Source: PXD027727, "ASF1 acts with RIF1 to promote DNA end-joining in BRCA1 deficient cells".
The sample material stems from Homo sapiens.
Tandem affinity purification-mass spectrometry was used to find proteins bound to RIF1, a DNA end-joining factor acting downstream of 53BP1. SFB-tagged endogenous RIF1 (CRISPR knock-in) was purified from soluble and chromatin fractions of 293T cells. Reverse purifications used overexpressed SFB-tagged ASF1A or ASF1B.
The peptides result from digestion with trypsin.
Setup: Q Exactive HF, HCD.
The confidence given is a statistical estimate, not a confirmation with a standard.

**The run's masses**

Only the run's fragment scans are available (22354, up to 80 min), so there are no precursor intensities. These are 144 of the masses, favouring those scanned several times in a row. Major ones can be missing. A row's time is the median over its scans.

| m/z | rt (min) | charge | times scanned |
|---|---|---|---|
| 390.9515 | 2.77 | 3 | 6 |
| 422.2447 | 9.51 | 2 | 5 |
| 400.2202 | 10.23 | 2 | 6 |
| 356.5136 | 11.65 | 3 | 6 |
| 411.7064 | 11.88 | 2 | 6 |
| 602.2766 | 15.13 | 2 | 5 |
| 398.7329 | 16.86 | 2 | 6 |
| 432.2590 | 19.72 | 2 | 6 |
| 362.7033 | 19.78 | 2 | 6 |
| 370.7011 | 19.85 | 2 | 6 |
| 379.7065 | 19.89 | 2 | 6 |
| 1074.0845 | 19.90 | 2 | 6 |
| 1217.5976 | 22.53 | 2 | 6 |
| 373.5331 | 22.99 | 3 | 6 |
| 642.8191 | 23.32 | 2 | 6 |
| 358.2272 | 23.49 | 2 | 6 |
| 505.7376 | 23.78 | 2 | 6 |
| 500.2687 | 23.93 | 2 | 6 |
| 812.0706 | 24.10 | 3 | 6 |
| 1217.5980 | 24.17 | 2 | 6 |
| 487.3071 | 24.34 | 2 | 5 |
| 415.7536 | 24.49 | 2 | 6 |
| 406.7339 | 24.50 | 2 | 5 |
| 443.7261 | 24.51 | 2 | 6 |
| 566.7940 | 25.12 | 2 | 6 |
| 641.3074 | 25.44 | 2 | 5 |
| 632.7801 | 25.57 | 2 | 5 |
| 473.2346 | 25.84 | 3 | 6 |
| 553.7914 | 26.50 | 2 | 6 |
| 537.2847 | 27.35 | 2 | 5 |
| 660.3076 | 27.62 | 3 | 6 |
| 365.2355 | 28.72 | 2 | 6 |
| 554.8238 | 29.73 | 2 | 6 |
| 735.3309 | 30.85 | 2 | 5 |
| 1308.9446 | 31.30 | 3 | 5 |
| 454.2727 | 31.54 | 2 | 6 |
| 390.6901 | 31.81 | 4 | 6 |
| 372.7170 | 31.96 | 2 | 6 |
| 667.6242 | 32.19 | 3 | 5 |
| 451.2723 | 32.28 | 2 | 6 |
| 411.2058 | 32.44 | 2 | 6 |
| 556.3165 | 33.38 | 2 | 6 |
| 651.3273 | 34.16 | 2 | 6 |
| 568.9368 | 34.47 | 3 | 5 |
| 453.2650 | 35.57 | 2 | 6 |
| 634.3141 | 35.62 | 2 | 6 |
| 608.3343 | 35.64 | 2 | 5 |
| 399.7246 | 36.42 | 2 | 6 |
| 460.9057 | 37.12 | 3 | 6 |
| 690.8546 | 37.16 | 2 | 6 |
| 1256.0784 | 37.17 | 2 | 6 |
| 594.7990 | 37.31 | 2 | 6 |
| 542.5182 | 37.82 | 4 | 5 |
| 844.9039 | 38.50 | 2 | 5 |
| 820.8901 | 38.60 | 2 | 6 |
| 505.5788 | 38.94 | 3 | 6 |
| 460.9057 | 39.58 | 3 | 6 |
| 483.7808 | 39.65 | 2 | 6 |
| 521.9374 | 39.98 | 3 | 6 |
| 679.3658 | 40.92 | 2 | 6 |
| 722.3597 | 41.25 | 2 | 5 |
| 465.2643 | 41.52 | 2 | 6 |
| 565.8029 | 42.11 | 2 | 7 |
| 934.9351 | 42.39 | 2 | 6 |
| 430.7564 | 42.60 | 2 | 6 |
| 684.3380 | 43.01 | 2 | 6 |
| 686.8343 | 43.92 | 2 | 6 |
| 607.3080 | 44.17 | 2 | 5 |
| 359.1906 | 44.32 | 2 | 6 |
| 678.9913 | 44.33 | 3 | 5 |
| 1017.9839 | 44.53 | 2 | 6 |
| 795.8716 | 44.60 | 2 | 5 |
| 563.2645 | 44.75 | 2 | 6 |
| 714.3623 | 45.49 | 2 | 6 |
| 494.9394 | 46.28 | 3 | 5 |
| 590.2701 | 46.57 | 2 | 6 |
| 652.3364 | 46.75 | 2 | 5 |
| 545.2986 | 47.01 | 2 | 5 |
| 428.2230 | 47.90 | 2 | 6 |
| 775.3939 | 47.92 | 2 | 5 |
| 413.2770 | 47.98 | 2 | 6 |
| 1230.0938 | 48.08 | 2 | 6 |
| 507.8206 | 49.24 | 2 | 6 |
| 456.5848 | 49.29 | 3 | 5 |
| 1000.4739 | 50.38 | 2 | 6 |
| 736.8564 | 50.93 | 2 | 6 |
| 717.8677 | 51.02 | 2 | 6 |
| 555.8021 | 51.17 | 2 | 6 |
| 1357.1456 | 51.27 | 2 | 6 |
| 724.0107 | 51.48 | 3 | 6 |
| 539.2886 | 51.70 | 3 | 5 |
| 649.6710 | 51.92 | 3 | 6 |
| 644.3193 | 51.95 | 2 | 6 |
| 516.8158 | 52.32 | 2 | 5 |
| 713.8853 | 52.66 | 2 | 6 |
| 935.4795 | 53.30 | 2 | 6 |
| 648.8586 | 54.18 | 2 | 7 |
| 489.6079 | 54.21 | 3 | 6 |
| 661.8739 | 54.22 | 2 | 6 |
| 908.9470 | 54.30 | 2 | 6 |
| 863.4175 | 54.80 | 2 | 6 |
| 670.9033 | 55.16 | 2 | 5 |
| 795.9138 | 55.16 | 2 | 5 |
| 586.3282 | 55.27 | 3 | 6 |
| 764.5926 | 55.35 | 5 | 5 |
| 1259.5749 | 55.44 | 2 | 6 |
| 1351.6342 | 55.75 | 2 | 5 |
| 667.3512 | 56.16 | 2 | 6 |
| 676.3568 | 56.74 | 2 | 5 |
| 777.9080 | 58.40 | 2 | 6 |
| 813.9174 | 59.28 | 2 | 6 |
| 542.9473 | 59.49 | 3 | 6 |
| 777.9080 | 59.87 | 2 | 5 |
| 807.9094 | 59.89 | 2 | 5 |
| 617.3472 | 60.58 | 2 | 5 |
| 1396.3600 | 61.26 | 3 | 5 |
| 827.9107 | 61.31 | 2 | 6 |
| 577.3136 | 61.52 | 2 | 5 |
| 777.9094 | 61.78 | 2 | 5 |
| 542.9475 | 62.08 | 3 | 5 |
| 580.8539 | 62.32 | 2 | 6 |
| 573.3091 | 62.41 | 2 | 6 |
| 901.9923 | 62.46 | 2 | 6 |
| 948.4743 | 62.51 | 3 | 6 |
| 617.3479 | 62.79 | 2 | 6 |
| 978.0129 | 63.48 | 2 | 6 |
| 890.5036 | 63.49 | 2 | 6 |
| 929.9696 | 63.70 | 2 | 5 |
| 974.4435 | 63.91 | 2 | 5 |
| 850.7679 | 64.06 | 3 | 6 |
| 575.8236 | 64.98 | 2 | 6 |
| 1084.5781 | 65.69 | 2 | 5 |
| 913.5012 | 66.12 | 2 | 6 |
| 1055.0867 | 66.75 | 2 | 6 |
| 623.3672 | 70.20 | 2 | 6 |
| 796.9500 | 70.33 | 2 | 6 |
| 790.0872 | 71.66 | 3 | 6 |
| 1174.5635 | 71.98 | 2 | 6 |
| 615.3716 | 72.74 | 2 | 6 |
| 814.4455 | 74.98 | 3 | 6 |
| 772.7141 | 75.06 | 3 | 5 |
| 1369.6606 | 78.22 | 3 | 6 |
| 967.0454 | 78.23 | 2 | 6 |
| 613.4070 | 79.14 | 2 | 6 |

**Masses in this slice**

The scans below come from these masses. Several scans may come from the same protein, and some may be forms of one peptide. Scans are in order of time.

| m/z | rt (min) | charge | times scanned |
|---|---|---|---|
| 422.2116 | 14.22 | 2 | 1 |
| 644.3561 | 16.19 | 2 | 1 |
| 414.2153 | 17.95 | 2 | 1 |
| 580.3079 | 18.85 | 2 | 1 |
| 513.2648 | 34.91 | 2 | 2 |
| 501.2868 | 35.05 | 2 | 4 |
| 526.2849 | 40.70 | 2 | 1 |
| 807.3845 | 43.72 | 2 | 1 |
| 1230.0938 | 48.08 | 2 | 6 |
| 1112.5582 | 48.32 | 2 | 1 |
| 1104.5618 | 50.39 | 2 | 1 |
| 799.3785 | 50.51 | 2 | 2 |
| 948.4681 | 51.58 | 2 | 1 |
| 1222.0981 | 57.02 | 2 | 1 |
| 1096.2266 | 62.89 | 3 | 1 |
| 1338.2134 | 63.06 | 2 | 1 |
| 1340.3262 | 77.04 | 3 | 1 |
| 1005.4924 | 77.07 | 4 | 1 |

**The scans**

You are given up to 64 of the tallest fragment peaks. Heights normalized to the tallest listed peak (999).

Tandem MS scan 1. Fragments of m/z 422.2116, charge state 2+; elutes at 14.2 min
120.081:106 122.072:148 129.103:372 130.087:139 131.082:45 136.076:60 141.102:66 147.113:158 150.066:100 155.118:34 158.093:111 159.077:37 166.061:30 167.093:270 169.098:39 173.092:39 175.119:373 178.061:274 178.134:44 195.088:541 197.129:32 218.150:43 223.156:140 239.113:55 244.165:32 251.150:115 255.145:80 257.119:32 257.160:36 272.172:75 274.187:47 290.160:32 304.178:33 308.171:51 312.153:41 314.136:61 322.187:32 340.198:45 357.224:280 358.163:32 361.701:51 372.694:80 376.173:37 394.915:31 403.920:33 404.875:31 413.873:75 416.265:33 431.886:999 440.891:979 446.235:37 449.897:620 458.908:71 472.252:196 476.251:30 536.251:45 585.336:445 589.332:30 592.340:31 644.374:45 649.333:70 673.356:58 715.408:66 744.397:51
Identified fragments:
158.093	y_1-NH3
167.093	a_2
175.119	y_1
195.088	b_2
257.160	y_2-NH3
274.187	y_2
290.160	b_3-H2O
308.171	b_3
357.224	y_3-CH4SO
472.252	y_4-CH4SO
536.251	y_4
585.336	y_5-CH4SO
649.333	y_5
Potential peptides:
* GHLDM(+15.99)VR: firm
Source protein: Ankyrin repeat and KH domain-containing protein 1 (ANKHD1, Q8IWZ3)

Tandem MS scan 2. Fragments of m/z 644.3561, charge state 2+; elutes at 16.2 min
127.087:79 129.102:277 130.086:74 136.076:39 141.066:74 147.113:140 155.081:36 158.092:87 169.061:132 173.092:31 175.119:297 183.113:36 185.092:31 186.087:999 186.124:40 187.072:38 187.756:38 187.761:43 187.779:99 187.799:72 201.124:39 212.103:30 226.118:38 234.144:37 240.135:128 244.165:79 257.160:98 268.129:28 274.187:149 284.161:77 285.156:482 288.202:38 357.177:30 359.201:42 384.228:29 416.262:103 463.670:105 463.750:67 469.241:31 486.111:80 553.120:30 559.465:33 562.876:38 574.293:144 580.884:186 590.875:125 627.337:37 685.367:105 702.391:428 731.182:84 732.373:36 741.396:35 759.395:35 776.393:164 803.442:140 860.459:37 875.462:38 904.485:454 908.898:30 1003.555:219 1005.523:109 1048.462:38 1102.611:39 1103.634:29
Identified fragments:
129.102	y_1-H2O
130.086	y_1-NH3
147.113	y_1
158.092	a_2
169.061	b_2-NH3
183.113	int(VT-H2O)
185.092	int(PS)
186.087	b_2
201.124	int(VT)
257.160	a_3
268.129	b_3-NH3
285.156	b_3
384.228	b_4
685.367	y_6-NH3
702.391	y_6
803.442	y_7
904.485	y_8
1003.555	y_9
Potential peptides:
* ANVVTTPSTNRK: firm
Source protein: Ankyrin repeat and KH domain-containing protein 1 (ANKHD1, Q8IWZ3)

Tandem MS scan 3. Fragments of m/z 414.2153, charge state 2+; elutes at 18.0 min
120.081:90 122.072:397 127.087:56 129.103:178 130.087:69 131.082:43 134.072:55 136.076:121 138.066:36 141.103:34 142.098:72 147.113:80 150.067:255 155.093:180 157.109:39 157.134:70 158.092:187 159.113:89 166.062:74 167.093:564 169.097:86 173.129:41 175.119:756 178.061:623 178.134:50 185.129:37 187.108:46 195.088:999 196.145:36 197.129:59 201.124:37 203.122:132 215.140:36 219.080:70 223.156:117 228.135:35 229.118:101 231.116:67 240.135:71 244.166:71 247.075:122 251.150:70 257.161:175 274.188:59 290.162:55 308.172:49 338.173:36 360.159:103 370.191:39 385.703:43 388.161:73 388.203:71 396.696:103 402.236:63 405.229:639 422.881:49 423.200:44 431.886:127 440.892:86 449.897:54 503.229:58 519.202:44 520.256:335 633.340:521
Against scan 1, this peptide measures about 15.99 Da lighter. Recurring here: scan 1's b_2, b_3, y_1 and y_2. Moved by the same mass: scan 1's y_4 to 520.256, y_5 to 633.340.
Identified fragments:
157.109	y_1-H2O
158.092	y_1-NH3
167.093	a_2
175.119	y_1
195.088	b_2
201.124	int(LD-CO)
203.122	int(MV-CO)
219.080	int(DM-CO)
223.156	int(HL-CO)
229.118	int(LD)
231.116	int(MV)
247.075	int(DM)
251.150	int(HL)
257.161	y_2-NH3
274.188	y_2
290.162	b_3-H2O
308.172	b_3
360.159	int(LDM)
385.703	y_6++
388.203	y_3-NH3
405.229	y_3
423.200	b_4
503.229	y_4-NH3
520.256	y_4
633.340	y_5
Potential peptides:
* GHLDMVR: firm
Source protein: Ankyrin repeat and KH domain-containing protein 1 (ANKHD1, Q8IWZ3)

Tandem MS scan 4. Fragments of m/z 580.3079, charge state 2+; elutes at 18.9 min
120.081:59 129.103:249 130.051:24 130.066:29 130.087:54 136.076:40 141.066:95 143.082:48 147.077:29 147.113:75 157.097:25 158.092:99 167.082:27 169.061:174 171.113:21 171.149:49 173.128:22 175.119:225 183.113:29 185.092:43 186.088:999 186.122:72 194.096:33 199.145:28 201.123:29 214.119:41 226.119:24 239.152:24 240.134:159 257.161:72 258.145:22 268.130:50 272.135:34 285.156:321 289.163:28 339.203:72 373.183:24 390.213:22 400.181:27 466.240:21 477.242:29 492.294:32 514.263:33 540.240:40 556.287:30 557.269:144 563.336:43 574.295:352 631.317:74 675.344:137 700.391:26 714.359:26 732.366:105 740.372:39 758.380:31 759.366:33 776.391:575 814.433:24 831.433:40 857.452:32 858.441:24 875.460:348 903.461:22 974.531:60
Compared with scan 2, the neutral mass is about 128.10 Da lighter. The peaks in common include that scan's b_2 and b_3. Moved by the same mass: that scan's y_6 to 574.295 (y_5 here), y_7 to 675.344 (y_6 here), y_8 to 776.391 (y_7 here), y_9 to 875.460 (y_8 here).
Identified fragments:
157.097	int(PS-CO)
158.092	a_2
167.082	int(PS-H2O)
169.061	b_2-NH3
171.149	int(VV-CO)
173.128	int(VT-CO)
175.119	y_1
183.113	int(VT-H2O)
185.092	int(PS)
186.088	b_2
186.122	int(NV-CO)
199.145	int(VV)
201.123	int(VT)
214.119	int(NV)
257.161	a_3
268.130	b_3-NH3
272.135	y_2-NH3
285.156	b_3
289.163	y_2
373.183	y_3-NH3
390.213	y_3
400.181	int(PSTN)
477.242	y_4
556.287	y_5-H2O
557.269	y_5-NH3
574.295	y_5
675.344	y_6
758.380	y_7-H2O
759.366	y_7-NH3
776.391	y_7
857.452	y_8-H2O
858.441	y_8-NH3
875.460	y_8
974.531	y_9
Potential peptides:
* ANVVTTPSTNR: firm
Source protein: Ankyrin repeat and KH domain-containing protein 1 (ANKHD1, Q8IWZ3)

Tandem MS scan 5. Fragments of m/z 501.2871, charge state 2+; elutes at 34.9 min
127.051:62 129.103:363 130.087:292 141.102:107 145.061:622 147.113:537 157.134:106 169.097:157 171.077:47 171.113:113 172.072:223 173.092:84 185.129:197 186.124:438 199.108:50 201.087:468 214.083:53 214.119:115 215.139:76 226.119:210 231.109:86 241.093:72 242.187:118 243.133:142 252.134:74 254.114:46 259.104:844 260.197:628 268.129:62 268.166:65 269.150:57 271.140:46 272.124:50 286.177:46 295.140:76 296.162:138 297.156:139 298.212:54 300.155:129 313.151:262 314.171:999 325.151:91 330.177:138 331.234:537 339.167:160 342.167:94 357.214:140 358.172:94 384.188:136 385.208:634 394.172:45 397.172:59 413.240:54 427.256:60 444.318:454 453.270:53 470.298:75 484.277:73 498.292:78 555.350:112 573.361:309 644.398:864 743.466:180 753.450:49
Identified fragments:
127.051	b_2-H2O
129.103	y_1-H2O
130.087	y_1-NH3
145.061	b_2
147.113	y_1
157.134	int(LA-CO)
171.113	int(VA)
172.072	int(GN)
173.092	int(AE-CO)
185.129	int(LA)
186.124	int(NV-CO)
201.087	int(AE)
214.119	int(NV)
215.139	int(EL-CO)
231.109	a_3
241.093	b_3-H2O
242.187	y_2-H2O
243.133	int(EL)
259.104	b_3
260.197	y_2
271.140	int(GNV)
296.162	int(AEL-H2O)
298.212	int(LAL)
300.155	int(VAE)
314.171	int(AEL)
330.177	a_4
331.234	y_3
358.172	b_4
385.208	int(AELA)
413.240	int(VAEL)
427.256	int(ELAL)
444.318	y_4
555.350	y_5-H2O
573.361	y_5
644.398	y_6
743.466	y_7
Potential peptides:
* SGNVAELALK: firm
Source protein: Nuclear autoantigenic sperm protein (NASP, P49321)

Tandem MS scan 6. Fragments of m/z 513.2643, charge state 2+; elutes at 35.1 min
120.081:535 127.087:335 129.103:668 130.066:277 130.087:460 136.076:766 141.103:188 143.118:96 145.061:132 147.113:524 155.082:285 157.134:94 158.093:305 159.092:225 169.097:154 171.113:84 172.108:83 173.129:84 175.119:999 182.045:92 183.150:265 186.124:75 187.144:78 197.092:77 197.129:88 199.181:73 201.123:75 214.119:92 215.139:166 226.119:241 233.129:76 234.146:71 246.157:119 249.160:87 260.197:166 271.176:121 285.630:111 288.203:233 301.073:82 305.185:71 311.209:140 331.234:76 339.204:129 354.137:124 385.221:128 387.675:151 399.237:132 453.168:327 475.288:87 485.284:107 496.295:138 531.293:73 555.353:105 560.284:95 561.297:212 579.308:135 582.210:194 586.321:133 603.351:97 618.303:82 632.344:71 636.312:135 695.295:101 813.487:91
Compared with scan 5, this peptide measures about 23.95 Da heavier. The peaks in common include scan 5's b_2, y_1, y_2 and y_3.
Identified fragments:
129.103	y_1-H2O
130.087	y_1-NH3
145.061	b_2
147.113	y_1
260.197	y_2
331.234	y_3
579.308	y_5-H2O
582.210	b_6
695.295	b_7
Potential peptides:
* SGNVAELALK and an aluminium ion in place of three protons (+23.958 Da), position not fixed by the fragments: good
Source protein: Nuclear autoantigenic sperm protein (NASP, P49321)

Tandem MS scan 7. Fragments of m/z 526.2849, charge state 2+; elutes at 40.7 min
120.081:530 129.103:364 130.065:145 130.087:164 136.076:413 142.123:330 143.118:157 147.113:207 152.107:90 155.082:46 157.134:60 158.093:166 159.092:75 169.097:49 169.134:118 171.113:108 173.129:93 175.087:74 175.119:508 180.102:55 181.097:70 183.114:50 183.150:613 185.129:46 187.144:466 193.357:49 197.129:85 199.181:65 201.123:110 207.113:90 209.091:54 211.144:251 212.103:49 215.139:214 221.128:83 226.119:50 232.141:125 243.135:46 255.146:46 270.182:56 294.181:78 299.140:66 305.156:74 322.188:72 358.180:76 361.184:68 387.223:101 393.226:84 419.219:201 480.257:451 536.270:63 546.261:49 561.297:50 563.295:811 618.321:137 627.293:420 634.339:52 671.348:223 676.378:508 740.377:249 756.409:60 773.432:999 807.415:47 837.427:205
Identified fragments:
120.081	immonium F
158.093	y_1-NH3
175.119	y_1
187.144	a_2
197.129	b_2-H2O
215.139	b_2
294.181	b_3-H2O
322.188	y_2
358.180	int(PLM(+15.99))
393.226	y_3
419.219	y_7++
480.257	y_4
563.295	y_5-CH4SO
627.293	y_5
676.378	y_6-CH4SO
740.377	y_6
773.432	y_7-CH4SO
837.427	y_7
Potential peptides:
* ITPLM(+15.99)SAFR: firm
Source protein: Ankyrin repeat and KH domain-containing protein 1 (ANKHD1, Q8IWZ3)

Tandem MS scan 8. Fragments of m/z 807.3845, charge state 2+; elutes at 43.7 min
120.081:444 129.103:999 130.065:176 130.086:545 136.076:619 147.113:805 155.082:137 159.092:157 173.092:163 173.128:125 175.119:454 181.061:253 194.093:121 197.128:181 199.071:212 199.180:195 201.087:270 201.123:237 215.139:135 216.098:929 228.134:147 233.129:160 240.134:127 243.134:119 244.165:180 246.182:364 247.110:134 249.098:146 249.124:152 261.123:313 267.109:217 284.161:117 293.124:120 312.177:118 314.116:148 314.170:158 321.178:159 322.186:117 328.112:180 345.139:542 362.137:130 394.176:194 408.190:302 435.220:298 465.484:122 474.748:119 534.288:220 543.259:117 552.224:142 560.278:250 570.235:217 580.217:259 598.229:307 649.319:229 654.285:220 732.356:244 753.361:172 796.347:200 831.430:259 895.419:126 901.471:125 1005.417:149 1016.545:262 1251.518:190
Identified fragments:
120.081	immonium F
129.103	y_1-H2O
130.086	y_1-NH3
147.113	y_1
199.071	b_2-NH3
216.098	b_2
321.178	y_3
328.112	b_3-NH3
345.139	b_3
362.137	int(VM(+15.99)D)
435.220	y_4
534.288	y_5
649.319	y_6
732.356	y_7-CH4SO
796.347	y_7
895.419	y_8
Potential peptides:
* SQELNFVM(+15.99)DVNSSK: good
Source protein: Ankyrin repeat and KH domain-containing protein 1 (ANKHD1, Q8IWZ3)

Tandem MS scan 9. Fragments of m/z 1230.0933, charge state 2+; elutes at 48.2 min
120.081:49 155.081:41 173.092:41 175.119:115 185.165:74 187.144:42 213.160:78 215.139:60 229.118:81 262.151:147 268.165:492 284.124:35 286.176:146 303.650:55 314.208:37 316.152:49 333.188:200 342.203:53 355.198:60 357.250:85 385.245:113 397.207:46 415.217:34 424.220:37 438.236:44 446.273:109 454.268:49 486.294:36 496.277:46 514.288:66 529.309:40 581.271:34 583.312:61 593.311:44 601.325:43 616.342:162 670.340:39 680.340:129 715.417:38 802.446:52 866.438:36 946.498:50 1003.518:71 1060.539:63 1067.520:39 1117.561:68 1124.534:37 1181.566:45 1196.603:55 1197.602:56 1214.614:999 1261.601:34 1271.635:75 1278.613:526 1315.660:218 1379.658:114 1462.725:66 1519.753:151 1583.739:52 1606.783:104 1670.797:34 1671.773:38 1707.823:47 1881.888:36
Identified fragments:
120.081	immonium F
155.081	b_2-H2O
173.092	b_2
175.119	y_1
185.165	int(LV-CO)
187.144	int(TL-CO)
213.160	int(LV)
215.139	int(TL)
229.118	int(VE)
262.151	y_2
268.165	b_3-H2O
286.176	b_3
314.208	int(TLV)
316.152	int(VES)
333.188	y_3
342.203	int(LVE)
357.250	a_4
385.245	b_4
446.273	y_4
486.294	a_5
496.277	b_5-H2O
514.288	b_5
529.309	y_5-CH4SO
583.312	b_6-H2O
593.311	y_5
601.325	b_6
616.342	y_6-CH4SO
670.340	b_7-H2O
680.340	y_6
802.446	y_8-CH4SO
866.438	y_8
946.498	y_10-CH4SO
1003.518	y_11-CH4SO
1060.539	y_12-CH4SO
1067.520	y_11
1117.561	y_13-CH4SO
1124.534	y_12
1181.566	b_12
1214.614	y_14-CH4SO
1261.601	y_14-NH3
1278.613	b_13
1315.660	y_15-CH4SO
1379.658	y_15
1462.725	y_16-CH4SO
1519.753	y_17-CH4SO
1583.739	y_17
1606.783	y_18-CH4SO
1670.797	y_18
1707.823	y_19-CH4SO
1881.888	y_21-CH4SO
Potential peptides:
* ATLVESSTSGFTPGGGGSSVSM(+15.99)IASR: firm
Source protein: Nuclear autoantigenic sperm protein (NASP, P49321)

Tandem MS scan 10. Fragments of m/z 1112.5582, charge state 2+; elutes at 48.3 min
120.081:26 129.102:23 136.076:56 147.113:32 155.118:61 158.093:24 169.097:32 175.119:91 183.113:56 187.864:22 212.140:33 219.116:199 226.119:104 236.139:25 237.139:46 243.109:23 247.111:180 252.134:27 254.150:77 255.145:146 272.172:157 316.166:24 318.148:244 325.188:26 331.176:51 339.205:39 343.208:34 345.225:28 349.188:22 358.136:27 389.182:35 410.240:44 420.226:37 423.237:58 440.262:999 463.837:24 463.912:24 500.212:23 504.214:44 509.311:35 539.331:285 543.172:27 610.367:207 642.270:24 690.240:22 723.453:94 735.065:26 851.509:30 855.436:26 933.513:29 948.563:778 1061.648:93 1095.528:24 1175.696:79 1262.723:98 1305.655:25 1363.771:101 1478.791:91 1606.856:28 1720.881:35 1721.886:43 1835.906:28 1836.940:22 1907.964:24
Identified fragments:
158.093	y_1-NH3
169.097	int(PA)
175.119	y_1
183.113	b_2-CH4SO
219.116	a_2
226.119	int(PQ)
243.109	int(NQ)
247.111	b_2
254.150	b_3-CH4SO
255.145	y_2-NH3
272.172	y_2
318.148	b_3
325.188	b_4-CH4SO
339.205	int(LPQ)
343.208	y_3
358.136	int(DNQ)
389.182	b_4
410.240	int(PQLA)
423.237	y_4-NH3
440.262	y_4
504.214	b_5
509.311	int(PQLAV)
539.331	y_5
610.367	y_6
723.453	y_7
851.509	y_8
948.563	y_9
1061.648	y_10
1175.696	y_11
1262.723	y_12
1363.771	y_13
1478.791	y_14
1606.856	y_15
Potential peptides:
* M(+15.99)VAADNQDTSNLPQLAVPAPR: firm
Source protein: Ankyrin repeat and KH domain-containing protein 1 (ANKHD1, Q8IWZ3)

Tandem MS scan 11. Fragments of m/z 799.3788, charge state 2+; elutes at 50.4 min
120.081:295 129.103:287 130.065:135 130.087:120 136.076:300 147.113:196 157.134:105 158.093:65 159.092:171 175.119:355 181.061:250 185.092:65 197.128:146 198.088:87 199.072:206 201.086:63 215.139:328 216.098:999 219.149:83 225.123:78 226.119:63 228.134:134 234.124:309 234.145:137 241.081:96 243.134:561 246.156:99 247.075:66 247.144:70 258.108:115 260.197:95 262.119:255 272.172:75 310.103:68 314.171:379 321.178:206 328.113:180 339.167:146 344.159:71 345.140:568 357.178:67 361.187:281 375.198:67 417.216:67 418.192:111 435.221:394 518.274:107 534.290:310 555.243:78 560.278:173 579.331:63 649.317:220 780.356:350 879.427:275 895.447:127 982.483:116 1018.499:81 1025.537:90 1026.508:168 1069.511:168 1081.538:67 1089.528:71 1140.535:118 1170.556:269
Against scan 8, this peptide measures about 16.01 Da lighter. The peaks in common include that scan's b_2, b_3, y_1, y_3, y_4, y_5 and y_6. Shifted by that mass: scan 8's y_8 to 879.427.
Identified fragments:
120.081	immonium F
129.103	y_1-H2O
130.087	y_1-NH3
147.113	y_1
198.088	b_2-H2O
199.072	b_2-NH3
215.139	int(EL-CO)
216.098	b_2
219.149	int(FV-CO)
225.123	int(EL-H2O)
228.134	int(LN)
234.124	int(NF-CO)
234.145	y_2
243.134	int(EL)
247.075	int(MD)
247.144	int(FV)
258.108	int(QE)
262.119	int(NF)
321.178	y_3
328.113	b_3-NH3
339.167	int(ELN-H2O)
345.140	b_3
357.178	int(ELN)
361.187	int(NFV)
418.192	y_4-NH3
435.221	y_4
534.290	y_5
555.243	b_5-NH3
649.317	y_6
780.356	y_7
879.427	y_8
1140.535	y_10
Potential peptides:
* SQELNFVMDVNSSK: firm
Source protein: Ankyrin repeat and KH domain-containing protein 1 (ANKHD1, Q8IWZ3)

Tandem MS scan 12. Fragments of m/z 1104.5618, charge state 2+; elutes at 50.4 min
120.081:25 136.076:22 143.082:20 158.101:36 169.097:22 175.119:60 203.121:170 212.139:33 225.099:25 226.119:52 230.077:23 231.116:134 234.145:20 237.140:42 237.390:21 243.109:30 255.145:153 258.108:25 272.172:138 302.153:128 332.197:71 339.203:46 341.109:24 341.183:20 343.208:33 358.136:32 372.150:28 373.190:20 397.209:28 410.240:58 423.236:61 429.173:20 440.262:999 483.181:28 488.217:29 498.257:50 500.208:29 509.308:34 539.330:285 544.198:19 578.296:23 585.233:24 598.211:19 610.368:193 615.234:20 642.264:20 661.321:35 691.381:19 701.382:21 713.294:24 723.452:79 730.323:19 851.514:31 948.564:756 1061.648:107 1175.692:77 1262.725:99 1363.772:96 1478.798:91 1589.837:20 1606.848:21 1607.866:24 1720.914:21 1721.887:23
Against scan 10, this peptide measures about 15.99 Da lighter. Recurring here: that scan's y_8, y_9, y_10, y_11, y_12, y_13, y_14 and y_15. Moved by the same mass: that scan's b_2 to 231.116, b_3 to 302.153, b_4 to 373.190, b_5 to 488.217.
Identified fragments:
143.082	int(AA)
169.097	int(PA)
175.119	y_1
203.121	a_2
226.119	int(PQ)
230.077	int(DN)
231.116	b_2
243.109	int(NQ)
255.145	y_2-NH3
258.108	int(AAD)
272.172	y_2
302.153	b_3
339.203	int(LPQ)
343.208	y_3
358.136	int(DNQ)
372.150	int(AADN)
373.190	b_4
410.240	int(PQLA)
423.236	y_4-NH3
429.173	int(ADNQ)
440.262	y_4
488.217	b_5
509.308	int(PQLAV)
539.330	y_5
585.233	b_6-NH3
610.368	y_6
713.294	b_7-NH3
723.452	y_7
730.323	b_7
851.514	y_8
948.564	y_9
1061.648	y_10
1175.692	y_11
1262.725	y_12
1363.772	y_13
1478.798	y_14
1589.837	y_15-NH3
1606.848	y_15
Potential peptides:
* MVAADNQDTSNLPQLAVPAPR: firm
Source protein: Ankyrin repeat and KH domain-containing protein 1 (ANKHD1, Q8IWZ3)

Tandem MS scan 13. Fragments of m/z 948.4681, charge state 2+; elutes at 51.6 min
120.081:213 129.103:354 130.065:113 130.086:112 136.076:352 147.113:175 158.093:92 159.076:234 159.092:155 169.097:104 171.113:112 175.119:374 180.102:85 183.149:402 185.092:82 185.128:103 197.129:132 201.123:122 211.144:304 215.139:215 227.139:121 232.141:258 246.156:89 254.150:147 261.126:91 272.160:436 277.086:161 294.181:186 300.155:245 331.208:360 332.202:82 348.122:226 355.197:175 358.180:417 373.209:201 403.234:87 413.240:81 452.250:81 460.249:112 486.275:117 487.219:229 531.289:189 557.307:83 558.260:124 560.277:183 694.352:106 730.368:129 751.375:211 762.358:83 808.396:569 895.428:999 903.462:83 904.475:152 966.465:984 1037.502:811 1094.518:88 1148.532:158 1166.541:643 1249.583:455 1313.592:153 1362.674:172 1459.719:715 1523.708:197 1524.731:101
Identified fragments:
136.076	immonium Y
158.093	y_1-NH3
159.076	b_2
171.113	int(GL)
175.119	y_1
183.149	int(PL-CO)
197.129	int(LT-H2O)
211.144	int(PL)
215.139	int(LT)
232.141	y_2
254.150	b_3-H2O
261.126	int(LM(+15.99))
272.160	b_3
277.086	int(M(+15.99)E)
300.155	int(AEV)
331.208	y_3
348.122	int(M(+15.99)EA)
355.197	b_4-H2O
358.180	int(PLM(+15.99))
373.209	b_4
452.250	b_5-H2O
460.249	y_4
487.219	int(PLM(+15.99)E)
531.289	y_5
558.260	int(PLM(+15.99)EA)
694.352	y_6
730.368	y_15-CH4SO++
751.375	y_7
762.358	y_15++
808.396	y_8
895.428	y_9
966.465	y_10
1037.502	y_11
1148.532	y_12-H2O
1166.541	y_12
1249.583	y_13-CH4SO
1313.592	y_13
1362.674	y_14-CH4SO
1459.719	y_15-CH4SO
1523.708	y_15
Potential peptides:
* TGLTPLM(+15.99)EAASGGYAEVGR: firm
Source protein: Ankyrin repeat and KH domain-containing protein 1 (ANKHD1, Q8IWZ3) (or a close relative)

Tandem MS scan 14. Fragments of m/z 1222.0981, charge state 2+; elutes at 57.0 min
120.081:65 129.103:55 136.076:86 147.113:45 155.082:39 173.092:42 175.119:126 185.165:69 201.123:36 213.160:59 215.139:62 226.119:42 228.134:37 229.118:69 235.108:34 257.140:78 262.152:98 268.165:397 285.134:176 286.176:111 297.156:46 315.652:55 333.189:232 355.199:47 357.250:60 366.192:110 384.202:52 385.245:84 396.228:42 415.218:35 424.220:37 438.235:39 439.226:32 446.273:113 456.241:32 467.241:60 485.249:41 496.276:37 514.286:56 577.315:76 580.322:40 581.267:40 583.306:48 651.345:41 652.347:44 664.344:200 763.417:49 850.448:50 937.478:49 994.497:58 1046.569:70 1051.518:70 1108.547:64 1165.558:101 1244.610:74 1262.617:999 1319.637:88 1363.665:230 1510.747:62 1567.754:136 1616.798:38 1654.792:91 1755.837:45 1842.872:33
Relative to scan 9, this peptide measures about 15.99 Da lighter. The peaks in common include scan 9's b_2, b_3, b_4, b_5, y_1, y_2, y_3 and y_4. Moved by the same mass: scan 9's y_5 to 577.315, y_6 to 664.344, y_8 to 850.448, y_11 to 1051.518, y_12 to 1108.547.
Identified fragments:
120.081	immonium F
155.082	b_2-H2O
173.092	b_2
175.119	y_1
185.165	int(LV-CO)
201.123	int(VE-CO)
213.160	int(LV)
215.139	int(TL)
229.118	int(VE)
262.152	y_2
268.165	b_3-H2O
286.176	b_3
333.189	y_3
357.250	a_4
385.245	b_4
446.273	y_4
496.276	b_5-H2O
514.286	b_5
577.315	y_5
583.306	b_6-H2O
664.344	y_6
763.417	y_7
850.448	y_8
937.478	y_9
994.497	y_10
1051.518	y_11
1108.547	y_12
1165.558	y_13
1244.610	y_14-H2O
1262.617	y_14
1363.665	y_15
1510.747	y_16
1567.754	y_17
1654.792	y_18
1755.837	y_19
1842.872	y_20
Potential peptides:
* ATLVESSTSGFTPGGGGSSVSMIASR: firm
Source protein: Nuclear autoantigenic sperm protein (NASP, P49321)

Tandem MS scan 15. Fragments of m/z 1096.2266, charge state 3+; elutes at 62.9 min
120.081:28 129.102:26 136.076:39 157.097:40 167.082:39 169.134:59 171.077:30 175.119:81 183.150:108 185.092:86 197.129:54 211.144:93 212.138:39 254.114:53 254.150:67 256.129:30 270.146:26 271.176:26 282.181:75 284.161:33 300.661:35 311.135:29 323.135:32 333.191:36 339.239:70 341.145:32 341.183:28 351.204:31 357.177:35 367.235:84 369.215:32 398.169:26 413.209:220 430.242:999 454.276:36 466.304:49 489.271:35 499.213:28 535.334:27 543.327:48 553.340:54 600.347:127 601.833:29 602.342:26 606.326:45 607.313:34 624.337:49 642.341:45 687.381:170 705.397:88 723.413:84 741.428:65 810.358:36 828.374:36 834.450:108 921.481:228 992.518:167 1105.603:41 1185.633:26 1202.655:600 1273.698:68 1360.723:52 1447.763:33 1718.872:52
Identified fragments:
120.081	immonium F
129.102	int(VG-CO)
157.097	int(VG)
167.082	int(SP-H2O)
169.134	int(PV-CO)
175.119	y_1
183.150	int(LP-CO)
185.092	int(SP)
197.129	int(PV)
211.144	int(LP)
254.150	int(PVG)
256.129	int(SAP)
270.146	b_3-H2O
282.181	int(APL)
284.161	int(SPV)
333.191	y_3
341.183	int(SPVG)
357.177	b_4-H2O
367.235	int(PVGL)
369.215	int(SAPL)
430.242	y_4
543.327	y_5
600.347	y_6
601.833	y_12++
687.381	y_7
723.413	b_8-H2O
834.450	y_8
921.481	y_9
992.518	y_10
1105.603	y_11
1185.633	y_12-NH3
1202.655	y_12
1273.698	y_13
1360.723	y_14
1447.763	y_15
1718.872	y_18
Potential peptides:
* VSTSPVGLPSIDPSGSSPSSSSAPLASFSGIPGTR: good
Source protein: Ankyrin repeat and KH domain-containing protein 1 (ANKHD1, Q8IWZ3)

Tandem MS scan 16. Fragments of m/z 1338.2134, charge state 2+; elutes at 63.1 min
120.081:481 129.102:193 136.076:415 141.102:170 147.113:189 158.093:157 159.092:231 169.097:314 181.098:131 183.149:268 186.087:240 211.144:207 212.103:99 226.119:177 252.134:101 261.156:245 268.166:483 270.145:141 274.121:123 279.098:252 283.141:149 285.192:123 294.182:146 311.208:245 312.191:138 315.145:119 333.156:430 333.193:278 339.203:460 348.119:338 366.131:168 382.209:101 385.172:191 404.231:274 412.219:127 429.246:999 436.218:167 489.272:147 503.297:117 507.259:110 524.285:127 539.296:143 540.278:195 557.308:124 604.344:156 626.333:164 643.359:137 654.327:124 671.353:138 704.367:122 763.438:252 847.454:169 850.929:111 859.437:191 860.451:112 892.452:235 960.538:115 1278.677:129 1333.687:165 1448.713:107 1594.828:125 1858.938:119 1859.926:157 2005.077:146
Identified fragments:
120.081	immonium F
129.102	y_1-H2O
147.113	y_1
158.093	a_2
186.087	b_2
226.119	int(GAP)
252.134	int(APT-H2O)
261.156	y_2
268.166	int(PLG)
270.145	int(APT)
283.141	int(PAN)
294.182	int(PTL-H2O)
312.191	int(PTL)
315.145	b_3-H2O
333.156	b_3
339.203	int(PLGA)
412.219	y_4-NH3
429.246	y_4
540.278	y_5-NH3
557.308	y_5
643.359	a_7
654.327	b_7-NH3
671.353	b_7
704.367	y_6
847.454	y_16++
892.452	y_8
1278.677	y_12
1594.828	y_15
2005.077	y_19
Potential peptides:
* NAFPLGAPTLVTSQATTLSTFQPANK: good
Source protein: Ankyrin repeat and KH domain-containing protein 1 (ANKHD1, Q8IWZ3)

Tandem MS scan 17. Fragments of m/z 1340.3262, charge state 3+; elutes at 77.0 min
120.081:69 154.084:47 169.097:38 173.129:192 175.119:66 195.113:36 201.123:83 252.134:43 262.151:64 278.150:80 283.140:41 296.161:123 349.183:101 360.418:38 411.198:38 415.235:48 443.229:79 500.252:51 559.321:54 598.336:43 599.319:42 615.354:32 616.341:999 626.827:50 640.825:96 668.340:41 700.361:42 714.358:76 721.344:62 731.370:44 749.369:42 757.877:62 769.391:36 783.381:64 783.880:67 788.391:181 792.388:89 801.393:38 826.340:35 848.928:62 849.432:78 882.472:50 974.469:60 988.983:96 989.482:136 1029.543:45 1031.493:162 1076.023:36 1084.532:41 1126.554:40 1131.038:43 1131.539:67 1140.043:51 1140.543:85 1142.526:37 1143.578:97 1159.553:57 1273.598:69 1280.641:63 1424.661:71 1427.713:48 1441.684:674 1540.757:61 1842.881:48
Identified fragments:
120.081	immonium F
169.097	int(PA)
173.129	a_2
175.119	y_1
195.113	int(PP)
201.123	b_2
262.151	y_2
278.150	int(PPT-H2O)
283.140	int(PAN)
296.161	int(PPT)
349.183	y_3
411.198	int(PANQ)
443.229	int(PPTF)
500.252	int(PPTFG)
559.321	y_5
598.336	y_6-H2O
599.319	y_6-NH3
616.341	y_6
700.361	b_7
721.344	y_14++
731.370	y_7
788.391	y_8
848.928	b_16-H2O++
849.432	b_16-H2O++ 13C
974.469	y_9
1031.493	y_10
1142.526	y_11-NH3
1159.553	y_11
1273.598	y_12
1280.641	b_24-H2O++
1424.661	y_14-NH3
1441.684	y_14
1540.757	y_15
1842.881	y_18
Potential peptides:
* SLPPTFGPATLFNHFSSLFDSSQVPANQGWGDGPLSSR: good
Source protein: Ankyrin repeat and KH domain-containing protein 1 (ANKHD1, Q8IWZ3)

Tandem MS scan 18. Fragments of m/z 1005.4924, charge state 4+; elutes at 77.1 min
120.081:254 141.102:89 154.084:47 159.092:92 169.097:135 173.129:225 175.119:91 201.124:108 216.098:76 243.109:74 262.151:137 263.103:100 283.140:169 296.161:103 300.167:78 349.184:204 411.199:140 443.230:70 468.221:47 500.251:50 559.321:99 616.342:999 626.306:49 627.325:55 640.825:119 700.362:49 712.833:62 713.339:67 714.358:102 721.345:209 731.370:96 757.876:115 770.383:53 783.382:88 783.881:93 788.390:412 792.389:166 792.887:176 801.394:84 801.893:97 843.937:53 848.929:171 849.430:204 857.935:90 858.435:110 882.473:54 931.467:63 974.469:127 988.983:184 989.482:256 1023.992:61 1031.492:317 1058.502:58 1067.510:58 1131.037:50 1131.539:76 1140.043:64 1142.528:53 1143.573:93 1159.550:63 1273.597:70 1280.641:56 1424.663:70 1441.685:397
Same neutral mass as scan 17, in a different charge state and at about the same time. Recurring here: that scan's y_7, y_8, y_9, y_10, y_11, y_12, y_14 and y_14++.
Identified fragments:
120.081	immonium F
141.102	int(PA-CO)
159.092	immonium W
169.097	int(PA)
173.129	a_2
175.119	y_1
201.124	b_2
216.098	int(SQ)
243.109	int(NQ)
262.151	y_2
263.103	int(FD)
283.140	int(PAN)
296.161	int(PPT)
349.184	y_3
411.199	int(PANQ)
443.230	int(PPTF)
468.221	int(PANQG)
500.251	int(PPTFG)
559.321	y_5
616.342	y_6
700.362	b_7
712.833	y_14-NH3++
713.339	y_14-NH3++ 13C
721.345	y_14++
731.370	y_7
770.383	y_8-H2O
788.390	y_8
848.929	b_16-H2O++
849.430	b_16-H2O++ 13C
857.935	b_16++
858.435	b_16++ 13C
974.469	y_9
1031.492	y_10
1142.528	y_11-NH3
1159.550	y_11
1273.597	y_12
1280.641	b_24-H2O++
1424.663	y_14-NH3
1441.685	y_14
Potential peptides:
* SLPPTFGPATLFNHFSSLFDSSQVPANQGWGDGPLSSR: good
Source protein: Ankyrin repeat and KH domain-containing protein 1 (ANKHD1, Q8IWZ3)

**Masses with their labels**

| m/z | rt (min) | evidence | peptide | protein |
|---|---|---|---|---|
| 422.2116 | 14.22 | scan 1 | GHLDM(+15.99)VR | ANKHD1 |
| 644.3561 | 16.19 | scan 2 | ANVVTTPSTNRK | ANKHD1 |
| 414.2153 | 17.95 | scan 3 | GHLDMVR | ANKHD1 |
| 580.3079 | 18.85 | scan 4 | ANVVTTPSTNR | ANKHD1 |
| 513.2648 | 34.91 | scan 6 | SGNVAELALK with an aluminium ion in place of three protons (+23.958 Da); the site is not settled | NASP |
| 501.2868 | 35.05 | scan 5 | SGNVAELALK | NASP |
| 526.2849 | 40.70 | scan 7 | ITPLM(+15.99)SAFR | ANKHD1 |
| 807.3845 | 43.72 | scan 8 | SQELNFVM(+15.99)DVNSSK | ANKHD1 |
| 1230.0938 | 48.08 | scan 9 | ATLVESSTSGFTPGGGGSSVSM(+15.99)IASR | NASP |
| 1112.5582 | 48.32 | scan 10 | M(+15.99)VAADNQDTSNLPQLAVPAPR | ANKHD1 |
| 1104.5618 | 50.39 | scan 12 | MVAADNQDTSNLPQLAVPAPR | ANKHD1 |
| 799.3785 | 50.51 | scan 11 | SQELNFVMDVNSSK | ANKHD1 |
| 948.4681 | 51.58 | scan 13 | TGLTPLM(+15.99)EAASGGYAEVGR | ANKHD1 (or a close relative) |
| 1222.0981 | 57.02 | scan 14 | ATLVESSTSGFTPGGGGSSVSMIASR | NASP |
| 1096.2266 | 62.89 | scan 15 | VSTSPVGLPSIDPSGSSPSSSSAPLASFSGIPGTR | ANKHD1 |
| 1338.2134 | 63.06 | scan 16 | NAFPLGAPTLVTSQATTLSTFQPANK | ANKHD1 |
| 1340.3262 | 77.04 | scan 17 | SLPPTFGPATLFNHFSSLFDSSQVPANQGWGDGPLSSR | ANKHD1 |
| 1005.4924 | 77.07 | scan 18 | SLPPTFGPATLFNHFSSLFDSSQVPANQGWGDGPLSSR | ANKHD1 |

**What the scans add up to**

- Scans 1, 2, 3, 4, 7, 8, 10, 11, 12, 13, 15, 16, 17 and 18: 10 peptides of Ankyrin repeat and KH domain-containing protein 1 (ANKHD1, Q8IWZ3). These scans cover residues 383-389, 1256-1274, 1359-1367, 1533-1544, 1611-1624, 1805-1830, 2112-2132, 2199-2236 and 2278-2312 of its 2542 residues. 1 of the peptides could also come from a close relative.
- Scans 5, 6, 9 and 14: 2 peptides of Nuclear autoantigenic sperm protein (NASP, P49321). These scans cover residues 662-697 of its 788 residues.